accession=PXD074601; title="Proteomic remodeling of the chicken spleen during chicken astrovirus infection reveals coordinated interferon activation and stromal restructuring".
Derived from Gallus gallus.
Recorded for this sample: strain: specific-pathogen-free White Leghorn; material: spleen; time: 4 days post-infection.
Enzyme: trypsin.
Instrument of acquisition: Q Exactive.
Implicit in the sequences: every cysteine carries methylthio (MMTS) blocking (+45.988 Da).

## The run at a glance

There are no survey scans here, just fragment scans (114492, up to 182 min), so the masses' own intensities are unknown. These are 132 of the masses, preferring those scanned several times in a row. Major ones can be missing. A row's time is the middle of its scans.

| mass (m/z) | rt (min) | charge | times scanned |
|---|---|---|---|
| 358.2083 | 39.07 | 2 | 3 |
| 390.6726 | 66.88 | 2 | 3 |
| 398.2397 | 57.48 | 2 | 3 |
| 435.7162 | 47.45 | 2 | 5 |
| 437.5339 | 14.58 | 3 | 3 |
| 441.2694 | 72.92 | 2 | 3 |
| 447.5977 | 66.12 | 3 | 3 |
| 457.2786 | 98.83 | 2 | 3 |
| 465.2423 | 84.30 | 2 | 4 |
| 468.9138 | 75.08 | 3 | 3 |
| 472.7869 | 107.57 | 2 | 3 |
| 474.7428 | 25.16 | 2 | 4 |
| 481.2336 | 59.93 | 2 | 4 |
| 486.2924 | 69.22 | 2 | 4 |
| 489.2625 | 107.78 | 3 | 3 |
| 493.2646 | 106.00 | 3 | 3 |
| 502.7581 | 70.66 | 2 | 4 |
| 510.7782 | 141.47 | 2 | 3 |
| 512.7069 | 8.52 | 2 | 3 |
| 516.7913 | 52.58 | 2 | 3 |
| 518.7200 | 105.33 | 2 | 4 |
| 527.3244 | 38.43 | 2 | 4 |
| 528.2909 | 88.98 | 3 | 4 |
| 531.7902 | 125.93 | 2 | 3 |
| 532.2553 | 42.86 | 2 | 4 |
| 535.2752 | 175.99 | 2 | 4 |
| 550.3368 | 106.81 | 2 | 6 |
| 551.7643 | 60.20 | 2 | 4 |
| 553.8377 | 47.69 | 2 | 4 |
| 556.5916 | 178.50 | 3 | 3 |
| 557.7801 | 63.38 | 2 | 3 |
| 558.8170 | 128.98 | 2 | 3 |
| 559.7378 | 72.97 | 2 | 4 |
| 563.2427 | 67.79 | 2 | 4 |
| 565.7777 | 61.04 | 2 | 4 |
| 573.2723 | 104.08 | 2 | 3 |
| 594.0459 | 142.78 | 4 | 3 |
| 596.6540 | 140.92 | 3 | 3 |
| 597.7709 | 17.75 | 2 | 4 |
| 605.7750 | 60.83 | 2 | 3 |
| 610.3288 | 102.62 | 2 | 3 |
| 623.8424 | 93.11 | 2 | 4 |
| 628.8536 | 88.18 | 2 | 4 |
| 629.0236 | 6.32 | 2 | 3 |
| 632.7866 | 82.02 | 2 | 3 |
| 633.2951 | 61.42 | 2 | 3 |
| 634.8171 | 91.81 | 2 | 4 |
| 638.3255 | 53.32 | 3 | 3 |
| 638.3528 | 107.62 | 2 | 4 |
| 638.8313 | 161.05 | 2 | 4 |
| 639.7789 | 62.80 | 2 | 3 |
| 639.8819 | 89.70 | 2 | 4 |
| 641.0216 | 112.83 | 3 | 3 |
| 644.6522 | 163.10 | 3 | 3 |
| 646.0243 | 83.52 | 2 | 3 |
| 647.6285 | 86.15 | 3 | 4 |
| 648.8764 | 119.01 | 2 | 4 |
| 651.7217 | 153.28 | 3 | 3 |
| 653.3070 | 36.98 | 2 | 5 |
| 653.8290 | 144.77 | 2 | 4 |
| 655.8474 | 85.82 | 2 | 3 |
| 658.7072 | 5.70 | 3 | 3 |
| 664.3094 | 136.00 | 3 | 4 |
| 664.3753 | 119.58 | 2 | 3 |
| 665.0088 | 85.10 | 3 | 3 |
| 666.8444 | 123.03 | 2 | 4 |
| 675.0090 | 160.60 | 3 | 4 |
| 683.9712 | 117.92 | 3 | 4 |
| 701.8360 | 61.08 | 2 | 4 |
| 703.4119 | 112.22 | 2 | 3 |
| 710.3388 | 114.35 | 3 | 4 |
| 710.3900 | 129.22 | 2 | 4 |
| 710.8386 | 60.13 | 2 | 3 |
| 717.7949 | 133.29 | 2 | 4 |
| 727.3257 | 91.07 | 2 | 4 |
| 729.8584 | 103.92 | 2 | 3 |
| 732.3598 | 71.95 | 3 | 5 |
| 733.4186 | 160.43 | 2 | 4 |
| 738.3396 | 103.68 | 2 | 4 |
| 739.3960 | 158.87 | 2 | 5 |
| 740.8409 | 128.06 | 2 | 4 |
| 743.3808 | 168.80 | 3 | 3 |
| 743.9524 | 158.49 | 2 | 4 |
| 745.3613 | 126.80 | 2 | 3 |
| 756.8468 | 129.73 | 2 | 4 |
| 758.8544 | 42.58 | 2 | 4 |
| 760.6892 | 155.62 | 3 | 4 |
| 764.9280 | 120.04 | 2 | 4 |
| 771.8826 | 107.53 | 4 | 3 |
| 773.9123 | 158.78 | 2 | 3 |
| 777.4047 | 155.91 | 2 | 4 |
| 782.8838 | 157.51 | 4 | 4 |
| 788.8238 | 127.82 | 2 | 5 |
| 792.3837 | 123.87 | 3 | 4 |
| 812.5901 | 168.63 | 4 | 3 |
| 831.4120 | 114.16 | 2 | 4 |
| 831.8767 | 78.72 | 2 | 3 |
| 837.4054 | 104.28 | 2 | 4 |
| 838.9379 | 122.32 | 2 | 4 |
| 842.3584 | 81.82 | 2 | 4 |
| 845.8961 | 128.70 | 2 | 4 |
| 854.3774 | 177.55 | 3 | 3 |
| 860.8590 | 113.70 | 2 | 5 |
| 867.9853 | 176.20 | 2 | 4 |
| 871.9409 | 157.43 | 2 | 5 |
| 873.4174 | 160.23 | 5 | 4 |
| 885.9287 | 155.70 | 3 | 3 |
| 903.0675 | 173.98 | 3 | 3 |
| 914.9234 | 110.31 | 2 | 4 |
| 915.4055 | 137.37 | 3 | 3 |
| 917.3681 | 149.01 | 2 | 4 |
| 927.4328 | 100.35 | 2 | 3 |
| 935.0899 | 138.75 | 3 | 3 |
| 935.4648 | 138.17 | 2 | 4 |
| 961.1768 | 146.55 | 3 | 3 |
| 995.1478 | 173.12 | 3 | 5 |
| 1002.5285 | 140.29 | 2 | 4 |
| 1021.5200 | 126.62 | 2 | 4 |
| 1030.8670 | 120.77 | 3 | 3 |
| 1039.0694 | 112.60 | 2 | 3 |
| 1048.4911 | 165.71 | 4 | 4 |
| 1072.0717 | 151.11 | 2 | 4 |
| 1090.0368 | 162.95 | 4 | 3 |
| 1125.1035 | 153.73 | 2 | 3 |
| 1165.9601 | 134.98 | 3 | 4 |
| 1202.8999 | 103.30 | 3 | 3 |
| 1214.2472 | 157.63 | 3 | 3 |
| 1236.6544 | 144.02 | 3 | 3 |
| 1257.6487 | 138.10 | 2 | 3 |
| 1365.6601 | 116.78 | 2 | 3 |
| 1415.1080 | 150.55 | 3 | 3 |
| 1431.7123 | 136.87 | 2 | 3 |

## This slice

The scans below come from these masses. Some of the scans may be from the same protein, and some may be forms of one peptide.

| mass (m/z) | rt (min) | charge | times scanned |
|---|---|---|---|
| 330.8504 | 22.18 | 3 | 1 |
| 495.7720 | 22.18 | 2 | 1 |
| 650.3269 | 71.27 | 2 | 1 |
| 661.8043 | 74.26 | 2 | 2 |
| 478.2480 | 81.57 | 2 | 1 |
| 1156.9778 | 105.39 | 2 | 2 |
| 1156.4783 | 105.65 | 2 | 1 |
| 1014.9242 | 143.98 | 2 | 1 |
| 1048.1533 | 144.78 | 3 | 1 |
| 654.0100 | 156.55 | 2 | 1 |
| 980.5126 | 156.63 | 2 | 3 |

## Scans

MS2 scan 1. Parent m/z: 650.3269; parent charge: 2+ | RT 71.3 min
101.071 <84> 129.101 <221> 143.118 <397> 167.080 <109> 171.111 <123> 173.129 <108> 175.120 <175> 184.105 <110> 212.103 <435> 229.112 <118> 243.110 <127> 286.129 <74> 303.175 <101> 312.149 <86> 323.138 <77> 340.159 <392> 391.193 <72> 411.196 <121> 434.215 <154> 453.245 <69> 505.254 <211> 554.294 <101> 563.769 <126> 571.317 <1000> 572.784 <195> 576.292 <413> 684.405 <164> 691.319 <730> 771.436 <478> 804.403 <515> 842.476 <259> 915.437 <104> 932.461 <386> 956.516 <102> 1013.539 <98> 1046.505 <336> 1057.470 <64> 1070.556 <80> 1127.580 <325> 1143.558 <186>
Top candidate: GVPNQLDAAMAGR
Match confidence: almost certain, 99%
Also possible: none
Source protein: Vitronectin (VTN, O12945)
Annotation:
101.071 <84>(imm. Q) 129.101 <221>(a2) 143.118 <397>(unassigned) 167.080 <109>(unassigned) 171.111 <123>(unassigned) 173.129 <108>(unassigned) 175.120 <175>(y1) 184.105 <110>(unassigned) 212.103 <435>(int PN) 229.112 <118>(unassigned) 243.110 <127>(int NQ) 286.129 <74>(unassigned) 303.175 <101>(y3) 312.149 <86>(unassigned) 323.138 <77>(unassigned) 340.159 <392>(int PNQ) 391.193 <72>(unassigned) 411.196 <121>(unassigned) 434.215 <154>(y4) 453.245 <69>(int PNQL) 505.254 <211>(y5) 554.294 <101>(unassigned) 563.769 <126>(y11-NH3^2) 571.317 <1000>(unassigned) 572.784 <195>(unassigned) 576.292 <413>(y6) 684.405 <164>(unassigned) 691.319 <730>(y7) 771.436 <478>(unassigned) 804.403 <515>(y8) 842.476 <259>(unassigned) 915.437 <104>(y9-NH3) 932.461 <386>(y9) 956.516 <102>(unassigned) 1013.539 <98>(unassigned) 1046.505 <336>(y10) 1057.470 <64>(unassigned) 1070.556 <80>(unassigned) 1127.580 <325>(unassigned) 1143.558 <186>(y11)
Another precursor seems to contribute: GIGGGNASIPGIER (2+, m/z 649.35): b2 171.111, y5 571.317, y6 684.405, y7 771.436, y8 842.476, y9 956.516, y10 1013.539, y11 1070.556, y12 1127.580

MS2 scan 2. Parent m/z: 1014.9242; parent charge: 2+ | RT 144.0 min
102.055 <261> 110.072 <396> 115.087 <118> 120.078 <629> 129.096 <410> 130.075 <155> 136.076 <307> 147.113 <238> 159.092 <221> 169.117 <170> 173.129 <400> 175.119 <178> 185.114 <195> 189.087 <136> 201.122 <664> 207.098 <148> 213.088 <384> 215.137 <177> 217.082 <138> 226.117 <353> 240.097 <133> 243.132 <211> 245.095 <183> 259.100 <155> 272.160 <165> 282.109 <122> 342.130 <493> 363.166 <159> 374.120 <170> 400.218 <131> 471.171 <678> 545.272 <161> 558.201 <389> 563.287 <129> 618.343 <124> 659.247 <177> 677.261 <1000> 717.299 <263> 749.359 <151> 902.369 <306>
Top candidate: SIAQYWLDCPQPDEEST picked at isotope +1
Match confidence: almost certain, 99%
Also possible: none
Source protein: Vitronectin (VTN, O12945)
Annotation:
102.055 <261>(y1-H2O) 110.072 <396>(unassigned) 115.087 <118>(unassigned) 120.078 <629>(unassigned) 129.096 <410>(unassigned) 130.075 <155>(unassigned) 136.076 <307>(imm. Y) 147.113 <238>(unassigned) 159.092 <221>(imm. W) 169.117 <170>(unassigned) 173.129 <400>(a2) 175.119 <178>(unassigned) 185.114 <195>(unassigned) 189.087 <136>(y2-H2O) 201.122 <664>(b2) 207.098 <148>(y2) 213.088 <384>(unassigned) 215.137 <177>(unassigned) 217.082 <138>(unassigned) 226.117 <353>(unassigned) 240.097 <133>(unassigned) 243.132 <211>(unassigned) 245.095 <183>(unassigned) 259.100 <155>(unassigned) 272.160 <165>(b3) 282.109 <122>(unassigned) 342.130 <493>(int PDE) 363.166 <159>(int AQY) 374.120 <170>(int DEE) 400.218 <131>(b4) 471.171 <678>(int PDEE) 545.272 <161>(b5-H2O) 558.201 <389>(int PDEES) 563.287 <129>(b5) 618.343 <124>(unassigned) 659.247 <177>(y6-H2O) 677.261 <1000>(y6) 717.299 <263>(unassigned) 749.359 <151>(b6) 902.369 <306>(y8)

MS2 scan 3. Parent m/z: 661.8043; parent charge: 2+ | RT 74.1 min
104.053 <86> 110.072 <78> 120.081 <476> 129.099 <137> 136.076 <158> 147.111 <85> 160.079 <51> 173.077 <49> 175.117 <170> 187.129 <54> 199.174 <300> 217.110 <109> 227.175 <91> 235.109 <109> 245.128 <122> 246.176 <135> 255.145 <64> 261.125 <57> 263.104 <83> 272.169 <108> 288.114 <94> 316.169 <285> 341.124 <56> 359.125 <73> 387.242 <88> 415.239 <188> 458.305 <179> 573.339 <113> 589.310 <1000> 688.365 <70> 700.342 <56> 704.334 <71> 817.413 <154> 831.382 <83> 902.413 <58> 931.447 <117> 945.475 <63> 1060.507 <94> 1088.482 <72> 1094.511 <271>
Top candidate: FDDGALDPGYPR
Match confidence: almost certain, 99%
Also possible: none
Source protein: Vitronectin (VTN, O12945)
Annotation:
104.053 <86>(unassigned) 110.072 <78>(unassigned) 120.081 <476>(imm. F) 129.099 <137>(unassigned) 136.076 <158>(imm. Y) 147.111 <85>(unassigned) 160.079 <51>(unassigned) 173.077 <49>(unassigned) 175.117 <170>(y1) 187.129 <54>(unassigned) 199.174 <300>(unassigned) 217.110 <109>(unassigned) 227.175 <91>(unassigned) 235.109 <109>(a2) 245.128 <122>(unassigned) 246.176 <135>(unassigned) 255.145 <64>(y2-NH3) 261.125 <57>(unassigned) 263.104 <83>(b2) 272.169 <108>(y2) 288.114 <94>(unassigned) 316.169 <285>(unassigned) 341.124 <56>(unassigned) 359.125 <73>(unassigned) 387.242 <88>(unassigned) 415.239 <188>(unassigned) 458.305 <179>(unassigned) 573.339 <113>(unassigned) 589.310 <1000>(y5) 688.365 <70>(unassigned) 700.342 <56>(unassigned) 704.334 <71>(y6) 817.413 <154>(y7) 831.382 <83>(unassigned) 902.413 <58>(unassigned) 931.447 <117>(unassigned) 945.475 <63>(y9) 1060.507 <94>(y10) 1088.482 <72>(unassigned) 1094.511 <271>(unassigned)

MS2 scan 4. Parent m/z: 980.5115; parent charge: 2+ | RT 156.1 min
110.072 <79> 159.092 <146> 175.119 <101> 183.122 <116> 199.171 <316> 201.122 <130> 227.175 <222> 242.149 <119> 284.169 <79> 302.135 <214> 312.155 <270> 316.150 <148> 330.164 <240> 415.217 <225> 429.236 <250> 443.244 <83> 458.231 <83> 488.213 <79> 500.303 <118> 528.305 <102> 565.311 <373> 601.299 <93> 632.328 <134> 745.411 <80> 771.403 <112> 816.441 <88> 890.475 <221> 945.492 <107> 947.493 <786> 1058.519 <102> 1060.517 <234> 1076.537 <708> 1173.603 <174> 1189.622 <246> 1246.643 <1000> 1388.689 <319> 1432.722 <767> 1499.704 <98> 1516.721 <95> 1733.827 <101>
Top candidate: LISDVWGIEGPIDAAFTR
Match confidence: almost certain, 99%
Also possible: none
Source protein: Vitronectin (VTN, O12945)
Annotation:
110.072 <79>(unassigned) 159.092 <146>(imm. W) 175.119 <101>(y1) 183.122 <116>(unassigned) 199.171 <316>(unassigned) 201.122 <130>(int IS) 227.175 <222>(b2) 242.149 <119>(unassigned) 284.169 <79>(unassigned) 302.135 <214>(int SDV) 312.155 <270>(unassigned) 316.150 <148>(int ISD) 330.164 <240>(unassigned) 415.217 <225>(int ISDV) 429.236 <250>(b4) 443.244 <83>(unassigned) 458.231 <83>(unassigned) 488.213 <79>(int SDVW) 500.303 <118>(unassigned) 528.305 <102>(b5) 565.311 <373>(y5) 601.299 <93>(unassigned) 632.328 <134>(unassigned) 745.411 <80>(unassigned) 771.403 <112>(b7) 816.441 <88>(unassigned) 890.475 <221>(y8) 945.492 <107>(unassigned) 947.493 <786>(y9) 1058.519 <102>(y10-H2O) 1060.517 <234>(unassigned) 1076.537 <708>(y10) 1173.603 <174>(unassigned) 1189.622 <246>(y11) 1246.643 <1000>(y12) 1388.689 <319>(unassigned) 1432.722 <767>(y13) 1499.704 <98>(unassigned) 1516.721 <95>(unassigned) 1733.827 <101>(unassigned)

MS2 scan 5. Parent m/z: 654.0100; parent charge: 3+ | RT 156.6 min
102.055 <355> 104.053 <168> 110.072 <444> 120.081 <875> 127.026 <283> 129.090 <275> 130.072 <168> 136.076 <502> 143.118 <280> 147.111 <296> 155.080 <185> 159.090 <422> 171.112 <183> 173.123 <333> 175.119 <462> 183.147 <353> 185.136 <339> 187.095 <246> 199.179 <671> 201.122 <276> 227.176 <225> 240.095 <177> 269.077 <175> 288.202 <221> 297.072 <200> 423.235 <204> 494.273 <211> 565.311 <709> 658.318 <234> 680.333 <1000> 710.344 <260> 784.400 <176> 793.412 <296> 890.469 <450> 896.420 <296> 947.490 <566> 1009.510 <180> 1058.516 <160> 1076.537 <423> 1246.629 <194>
Same neutral mass as scan 4, in a different charge state and at about the same time. Recurring here: that scan's b2, y1, y5, y8, y9, y10 and y12.
Top candidate: LISDVWGIEGPIDAAFTR
Match confidence: almost certain, 99%
Also possible: none
Source protein: Vitronectin (VTN, O12945)
Annotation:
102.055 <355>(imm. E) 104.053 <168>(unassigned) 110.072 <444>(unassigned) 120.081 <875>(imm. F) 127.026 <283>(unassigned) 129.090 <275>(unassigned) 130.072 <168>(y2-NH3^2) 136.076 <502>(unassigned) 143.118 <280>(int GI-CO) 147.111 <296>(unassigned) 155.080 <185>(int GP) 159.090 <422>(imm. W) 171.112 <183>(int GI) 173.123 <333>(unassigned) 175.119 <462>(y1) 183.147 <353>(unassigned) 185.136 <339>(unassigned) 187.095 <246>(unassigned) 199.179 <671>(a2) 201.122 <276>(int IS) 227.176 <225>(b2) 240.095 <177>(unassigned) 269.077 <175>(unassigned) 288.202 <221>(unassigned) 297.072 <200>(unassigned) 423.235 <204>(y3) 494.273 <211>(y4) 565.311 <709>(y5) 658.318 <234>(unassigned) 680.333 <1000>(y6) 710.344 <260>(unassigned) 784.400 <176>(unassigned) 793.412 <296>(y7) 890.469 <450>(y8) 896.420 <296>(unassigned) 947.490 <566>(y9) 1009.510 <180>(unassigned) 1058.516 <160>(y10-H2O) 1076.537 <423>(y10) 1246.629 <194>(y12)

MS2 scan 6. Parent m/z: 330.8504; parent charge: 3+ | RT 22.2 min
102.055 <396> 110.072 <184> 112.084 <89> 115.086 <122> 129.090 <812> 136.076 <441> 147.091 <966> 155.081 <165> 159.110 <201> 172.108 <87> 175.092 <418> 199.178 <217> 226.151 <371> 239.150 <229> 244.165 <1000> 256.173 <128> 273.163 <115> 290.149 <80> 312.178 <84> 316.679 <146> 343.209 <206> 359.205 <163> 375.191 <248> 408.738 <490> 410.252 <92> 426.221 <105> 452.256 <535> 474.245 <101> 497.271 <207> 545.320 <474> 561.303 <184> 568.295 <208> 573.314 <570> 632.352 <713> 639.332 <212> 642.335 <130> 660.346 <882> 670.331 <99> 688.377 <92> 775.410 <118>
Top candidate: SSVRPGYPK
Match confidence: almost certain, 99%
Also possible: none
Source protein: Vitronectin (VTN, O12945)
Annotation:
102.055 <396>(unassigned) 110.072 <184>(unassigned) 112.084 <89>(unassigned) 115.086 <122>(unassigned) 129.090 <812>(unassigned) 136.076 <441>(imm. Y) 147.091 <966>(unassigned) 155.081 <165>(unassigned) 159.110 <201>(unassigned) 172.108 <87>(unassigned) 175.092 <418>(unassigned) 199.178 <217>(unassigned) 226.151 <371>(unassigned) 239.150 <229>(unassigned) 244.165 <1000>(y2) 256.173 <128>(unassigned) 273.163 <115>(unassigned) 290.149 <80>(unassigned) 312.178 <84>(unassigned) 316.679 <146>(unassigned) 343.209 <206>(int SVR) 359.205 <163>(y6^2) 375.191 <248>(unassigned) 408.738 <490>(y7^2) 410.252 <92>(int VRPG) 426.221 <105>(unassigned) 452.256 <535>(y8^2) 474.245 <101>(int RPGY) 497.271 <207>(unassigned) 545.320 <474>(unassigned) 561.303 <184>(y5) 568.295 <208>(unassigned) 573.314 <570>(unassigned) 632.352 <713>(unassigned) 639.332 <212>(unassigned) 642.335 <130>(unassigned) 660.346 <882>(unassigned) 670.331 <99>(unassigned) 688.377 <92>(unassigned) 775.410 <118>(unassigned)

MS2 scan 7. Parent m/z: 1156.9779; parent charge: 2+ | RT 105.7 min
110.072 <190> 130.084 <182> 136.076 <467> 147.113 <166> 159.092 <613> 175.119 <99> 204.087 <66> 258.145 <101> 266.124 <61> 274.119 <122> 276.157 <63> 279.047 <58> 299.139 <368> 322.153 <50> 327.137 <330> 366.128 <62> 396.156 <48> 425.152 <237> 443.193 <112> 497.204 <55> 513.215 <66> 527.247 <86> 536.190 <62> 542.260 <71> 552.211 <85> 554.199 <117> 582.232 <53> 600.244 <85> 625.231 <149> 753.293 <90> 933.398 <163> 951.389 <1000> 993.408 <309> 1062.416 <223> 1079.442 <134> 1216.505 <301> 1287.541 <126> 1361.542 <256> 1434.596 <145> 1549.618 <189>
Top candidate: YYWSYDFAHQPTQAECEK picked at isotope +1
Match confidence: almost certain, 99%
Also possible: none
Source protein: Vitronectin (VTN, O12945)
Annotation:
110.072 <190>(imm. H) 130.084 <182>(y1-NH3) 136.076 <467>(imm. Y) 147.113 <166>(y1) 159.092 <613>(imm. W) 175.119 <99>(unassigned) 204.087 <66>(unassigned) 258.145 <101>(y2-H2O) 266.124 <61>(int HQ) 274.119 <122>(int WS) 276.157 <63>(y2) 279.047 <58>(int EC) 299.139 <368>(a2) 322.153 <50>(unassigned) 327.137 <330>(b2) 366.128 <62>(int SYD) 396.156 <48>(unassigned) 425.152 <237>(y3) 443.193 <112>(unassigned) 497.204 <55>(int YDFA) 513.215 <66>(b3) 527.247 <86>(int PTQAE) 536.190 <62>(y4-H2O) 542.260 <71>(unassigned) 552.211 <85>(int WSYD) 554.199 <117>(y4) 582.232 <53>(b4-H2O) 600.244 <85>(b4) 625.231 <149>(y5) 753.293 <90>(y6) 933.398 <163>(y8-H2O) 951.389 <1000>(y8) 993.408 <309>(y16^2) 1062.416 <223>(y9-NH3) 1079.442 <134>(y9) 1216.505 <301>(y10) 1287.541 <126>(y11) 1361.542 <256>(b10) 1434.596 <145>(y12) 1549.618 <189>(y13)

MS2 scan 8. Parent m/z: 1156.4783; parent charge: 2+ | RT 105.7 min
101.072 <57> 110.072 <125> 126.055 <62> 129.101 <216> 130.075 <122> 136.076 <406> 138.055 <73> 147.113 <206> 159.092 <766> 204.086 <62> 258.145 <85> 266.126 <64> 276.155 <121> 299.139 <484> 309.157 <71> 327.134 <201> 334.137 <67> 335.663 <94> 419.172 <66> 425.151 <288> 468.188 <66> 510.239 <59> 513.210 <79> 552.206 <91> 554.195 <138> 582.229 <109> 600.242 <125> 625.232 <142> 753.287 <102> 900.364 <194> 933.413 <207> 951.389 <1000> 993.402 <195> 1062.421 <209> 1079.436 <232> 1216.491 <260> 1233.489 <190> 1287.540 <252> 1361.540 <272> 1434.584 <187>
Top candidate: YYWSYDFAHQPTQAECEK
Match confidence: almost certain, 99%
Also possible: none
Source protein: Vitronectin (VTN, O12945)
Annotation:
101.072 <57>(imm. Q) 110.072 <125>(imm. H) 126.055 <62>(unassigned) 129.101 <216>(y1-H2O) 130.075 <122>(unassigned) 136.076 <406>(imm. Y) 138.055 <73>(unassigned) 147.113 <206>(y1) 159.092 <766>(imm. W) 204.086 <62>(unassigned) 258.145 <85>(y2-H2O) 266.126 <64>(int HQ) 276.155 <121>(y2) 299.139 <484>(a2) 309.157 <71>(unassigned) 327.134 <201>(b2) 334.137 <67>(int DFA) 335.663 <94>(unassigned) 419.172 <66>(unassigned) 425.151 <288>(y3) 468.188 <66>(unassigned) 510.239 <59>(unassigned) 513.210 <79>(b3) 552.206 <91>(int WSYD) 554.195 <138>(y4) 582.229 <109>(b4-H2O) 600.242 <125>(b4) 625.232 <142>(y5) 753.287 <102>(y6) 900.364 <194>(y15^2) 933.413 <207>(unassigned) 951.389 <1000>(y8) 993.402 <195>(y16^2) 1062.421 <209>(y9-NH3) 1079.436 <232>(y9) 1216.491 <260>(y10) 1233.489 <190>(b9) 1287.540 <252>(y11) 1361.540 <272>(b10) 1434.584 <187>(unassigned)

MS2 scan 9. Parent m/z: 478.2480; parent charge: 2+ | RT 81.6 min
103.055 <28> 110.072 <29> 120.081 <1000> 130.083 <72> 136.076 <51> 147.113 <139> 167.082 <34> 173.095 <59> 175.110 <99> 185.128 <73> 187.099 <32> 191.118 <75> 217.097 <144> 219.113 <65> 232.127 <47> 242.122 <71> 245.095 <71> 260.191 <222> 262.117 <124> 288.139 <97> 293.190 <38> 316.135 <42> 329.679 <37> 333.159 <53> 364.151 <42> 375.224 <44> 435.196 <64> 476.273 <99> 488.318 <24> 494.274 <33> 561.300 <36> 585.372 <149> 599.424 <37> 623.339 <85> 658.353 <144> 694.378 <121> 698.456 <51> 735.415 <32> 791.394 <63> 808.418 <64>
Top candidate: FNAFTDLK
Match confidence: almost certain, 99%
Also possible: none
Source protein: Vitronectin (VTN, O12945)
Annotation:
103.055 <28>(unassigned) 110.072 <29>(unassigned) 120.081 <1000>(imm. F) 130.083 <72>(unassigned) 136.076 <51>(unassigned) 147.113 <139>(y1) 167.082 <34>(unassigned) 173.095 <59>(unassigned) 175.110 <99>(unassigned) 185.128 <73>(unassigned) 187.099 <32>(unassigned) 191.118 <75>(int AF-CO) 217.097 <144>(unassigned) 219.113 <65>(int AF) 232.127 <47>(unassigned) 242.122 <71>(unassigned) 245.095 <71>(b2-NH3) 260.191 <222>(unassigned) 262.117 <124>(b2) 288.139 <97>(unassigned) 293.190 <38>(unassigned) 316.135 <42>(b3-NH3) 329.679 <37>(unassigned) 333.159 <53>(b3) 364.151 <42>(int FTD) 375.224 <44>(y3) 435.196 <64>(unassigned) 476.273 <99>(y4) 488.318 <24>(unassigned) 494.274 <33>(unassigned) 561.300 <36>(unassigned) 585.372 <149>(unassigned) 599.424 <37>(unassigned) 623.339 <85>(y5) 658.353 <144>(unassigned) 694.378 <121>(y6) 698.456 <51>(unassigned) 735.415 <32>(unassigned) 791.394 <63>(y7-NH3) 808.418 <64>(y7)

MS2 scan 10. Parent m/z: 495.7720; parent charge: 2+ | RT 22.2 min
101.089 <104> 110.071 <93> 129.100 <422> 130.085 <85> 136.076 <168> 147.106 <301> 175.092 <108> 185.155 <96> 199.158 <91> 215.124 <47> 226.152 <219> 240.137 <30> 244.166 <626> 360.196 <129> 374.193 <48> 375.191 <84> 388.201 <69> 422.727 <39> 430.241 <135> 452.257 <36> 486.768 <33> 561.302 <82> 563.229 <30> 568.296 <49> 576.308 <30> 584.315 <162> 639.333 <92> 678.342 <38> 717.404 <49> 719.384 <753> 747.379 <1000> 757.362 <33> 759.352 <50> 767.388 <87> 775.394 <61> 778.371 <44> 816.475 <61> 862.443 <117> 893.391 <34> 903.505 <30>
Same neutral mass as scan 6, at another charge and at about the same time. Recurring here: scan 6's y2, y5 and y8^2.
Top candidate: SSVRPGYPK
Match confidence: almost certain, 99%
Also possible: none
Source protein: Vitronectin (VTN, O12945)
Annotation:
101.089 <104>(unassigned) 110.071 <93>(unassigned) 129.100 <422>(unassigned) 130.085 <85>(y1-NH3) 136.076 <168>(imm. Y) 147.106 <301>(unassigned) 175.092 <108>(unassigned) 185.155 <96>(unassigned) 199.158 <91>(unassigned) 215.124 <47>(unassigned) 226.152 <219>(unassigned) 240.137 <30>(unassigned) 244.166 <626>(y2) 360.196 <129>(unassigned) 374.193 <48>(b7^2) 375.191 <84>(unassigned) 388.201 <69>(unassigned) 422.727 <39>(unassigned) 430.241 <135>(b4) 452.257 <36>(y8^2) 486.768 <33>(precursor-H2O^2) 561.302 <82>(y5) 563.229 <30>(unassigned) 568.296 <49>(unassigned) 576.308 <30>(unassigned) 584.315 <162>(b6) 639.333 <92>(unassigned) 678.342 <38>(unassigned) 717.404 <49>(y6) 719.384 <753>(a7) 747.379 <1000>(b7) 757.362 <33>(unassigned) 759.352 <50>(unassigned) 767.388 <87>(unassigned) 775.394 <61>(unassigned) 778.371 <44>(unassigned) 816.475 <61>(y7) 862.443 <117>(unassigned) 893.391 <34>(unassigned) 903.505 <30>(y8)

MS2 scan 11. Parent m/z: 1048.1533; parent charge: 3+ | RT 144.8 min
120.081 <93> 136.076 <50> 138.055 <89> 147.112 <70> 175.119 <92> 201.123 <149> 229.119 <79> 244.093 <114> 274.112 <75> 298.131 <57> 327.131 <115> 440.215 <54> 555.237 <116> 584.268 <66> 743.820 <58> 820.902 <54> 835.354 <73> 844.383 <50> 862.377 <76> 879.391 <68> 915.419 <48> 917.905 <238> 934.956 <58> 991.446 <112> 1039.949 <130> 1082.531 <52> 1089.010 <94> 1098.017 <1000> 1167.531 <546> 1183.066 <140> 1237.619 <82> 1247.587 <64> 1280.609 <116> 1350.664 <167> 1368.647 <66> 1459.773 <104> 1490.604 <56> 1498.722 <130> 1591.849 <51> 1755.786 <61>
Top candidate: DISEGFEGIPNDIDAAFALPAHSYHGNER
Match confidence: highly likely, 90%
Also possible: none
Source protein: Vitronectin (VTN, O12945)
Annotation:
120.081 <93>(imm. F) 136.076 <50>(imm. Y) 138.055 <89>(unassigned) 147.112 <70>(unassigned) 175.119 <92>(y1) 201.123 <149>(a2) 229.119 <79>(b2) 244.093 <114>(int NE) 274.112 <75>(unassigned) 298.131 <57>(y5-NH3^2) 327.131 <115>(int PND) 440.215 <54>(int IPND) 555.237 <116>(int PNDID) 584.268 <66>(y10^2) 743.820 <58>(unassigned) 820.902 <54>(y15^2) 835.354 <73>(b8) 844.383 <50>(y7-H2O) 862.377 <76>(y7) 879.391 <68>(unassigned) 915.419 <48>(unassigned) 917.905 <238>(unassigned) 934.956 <58>(y17^2) 991.446 <112>(unassigned) 1039.949 <130>(unassigned) 1082.531 <52>(unassigned) 1089.010 <94>(y20-H2O^2) 1098.017 <1000>(y20^2) 1167.531 <546>(y10) 1183.066 <140>(y22^2) 1237.619 <82>(unassigned) 1247.587 <64>(y23^2) 1280.609 <116>(y11) 1350.664 <167>(unassigned) 1368.647 <66>(unassigned) 1459.773 <104>(unassigned) 1490.604 <56>(unassigned) 1498.722 <130>(y13) 1591.849 <51>(unassigned) 1755.786 <61>(unassigned)

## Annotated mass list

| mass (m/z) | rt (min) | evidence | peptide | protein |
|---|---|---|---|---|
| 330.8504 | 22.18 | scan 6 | SSVRPGYPK | VTN |
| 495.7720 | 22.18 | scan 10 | SSVRPGYPK | VTN |
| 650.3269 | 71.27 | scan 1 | GVPNQLDAAMAGR | VTN |
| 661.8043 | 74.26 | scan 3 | FDDGALDPGYPR | VTN |
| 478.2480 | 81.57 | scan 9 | FNAFTDLK | VTN |
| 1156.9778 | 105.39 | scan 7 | YYWSYDFAHQPTQAECEK picked at isotope +1 | VTN |
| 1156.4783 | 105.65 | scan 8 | YYWSYDFAHQPTQAECEK | VTN |
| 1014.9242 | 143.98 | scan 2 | SIAQYWLDCPQPDEEST picked at isotope +1 | VTN |
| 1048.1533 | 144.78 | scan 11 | DISEGFEGIPNDIDAAFALPAHSYHGNER | VTN |
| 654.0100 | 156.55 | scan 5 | LISDVWGIEGPIDAAFTR | VTN |
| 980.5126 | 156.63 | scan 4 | LISDVWGIEGPIDAAFTR | VTN |

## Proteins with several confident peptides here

- Scans 1, 2, 3, 4, 5, 6, 7, 8, 9, 10 and 11: 8 peptides of Vitronectin (VTN, O12945). These scans cover residues 159-166, 184-210, 228-268, 276-293, 338-350 and 437-453 of its 453 residues.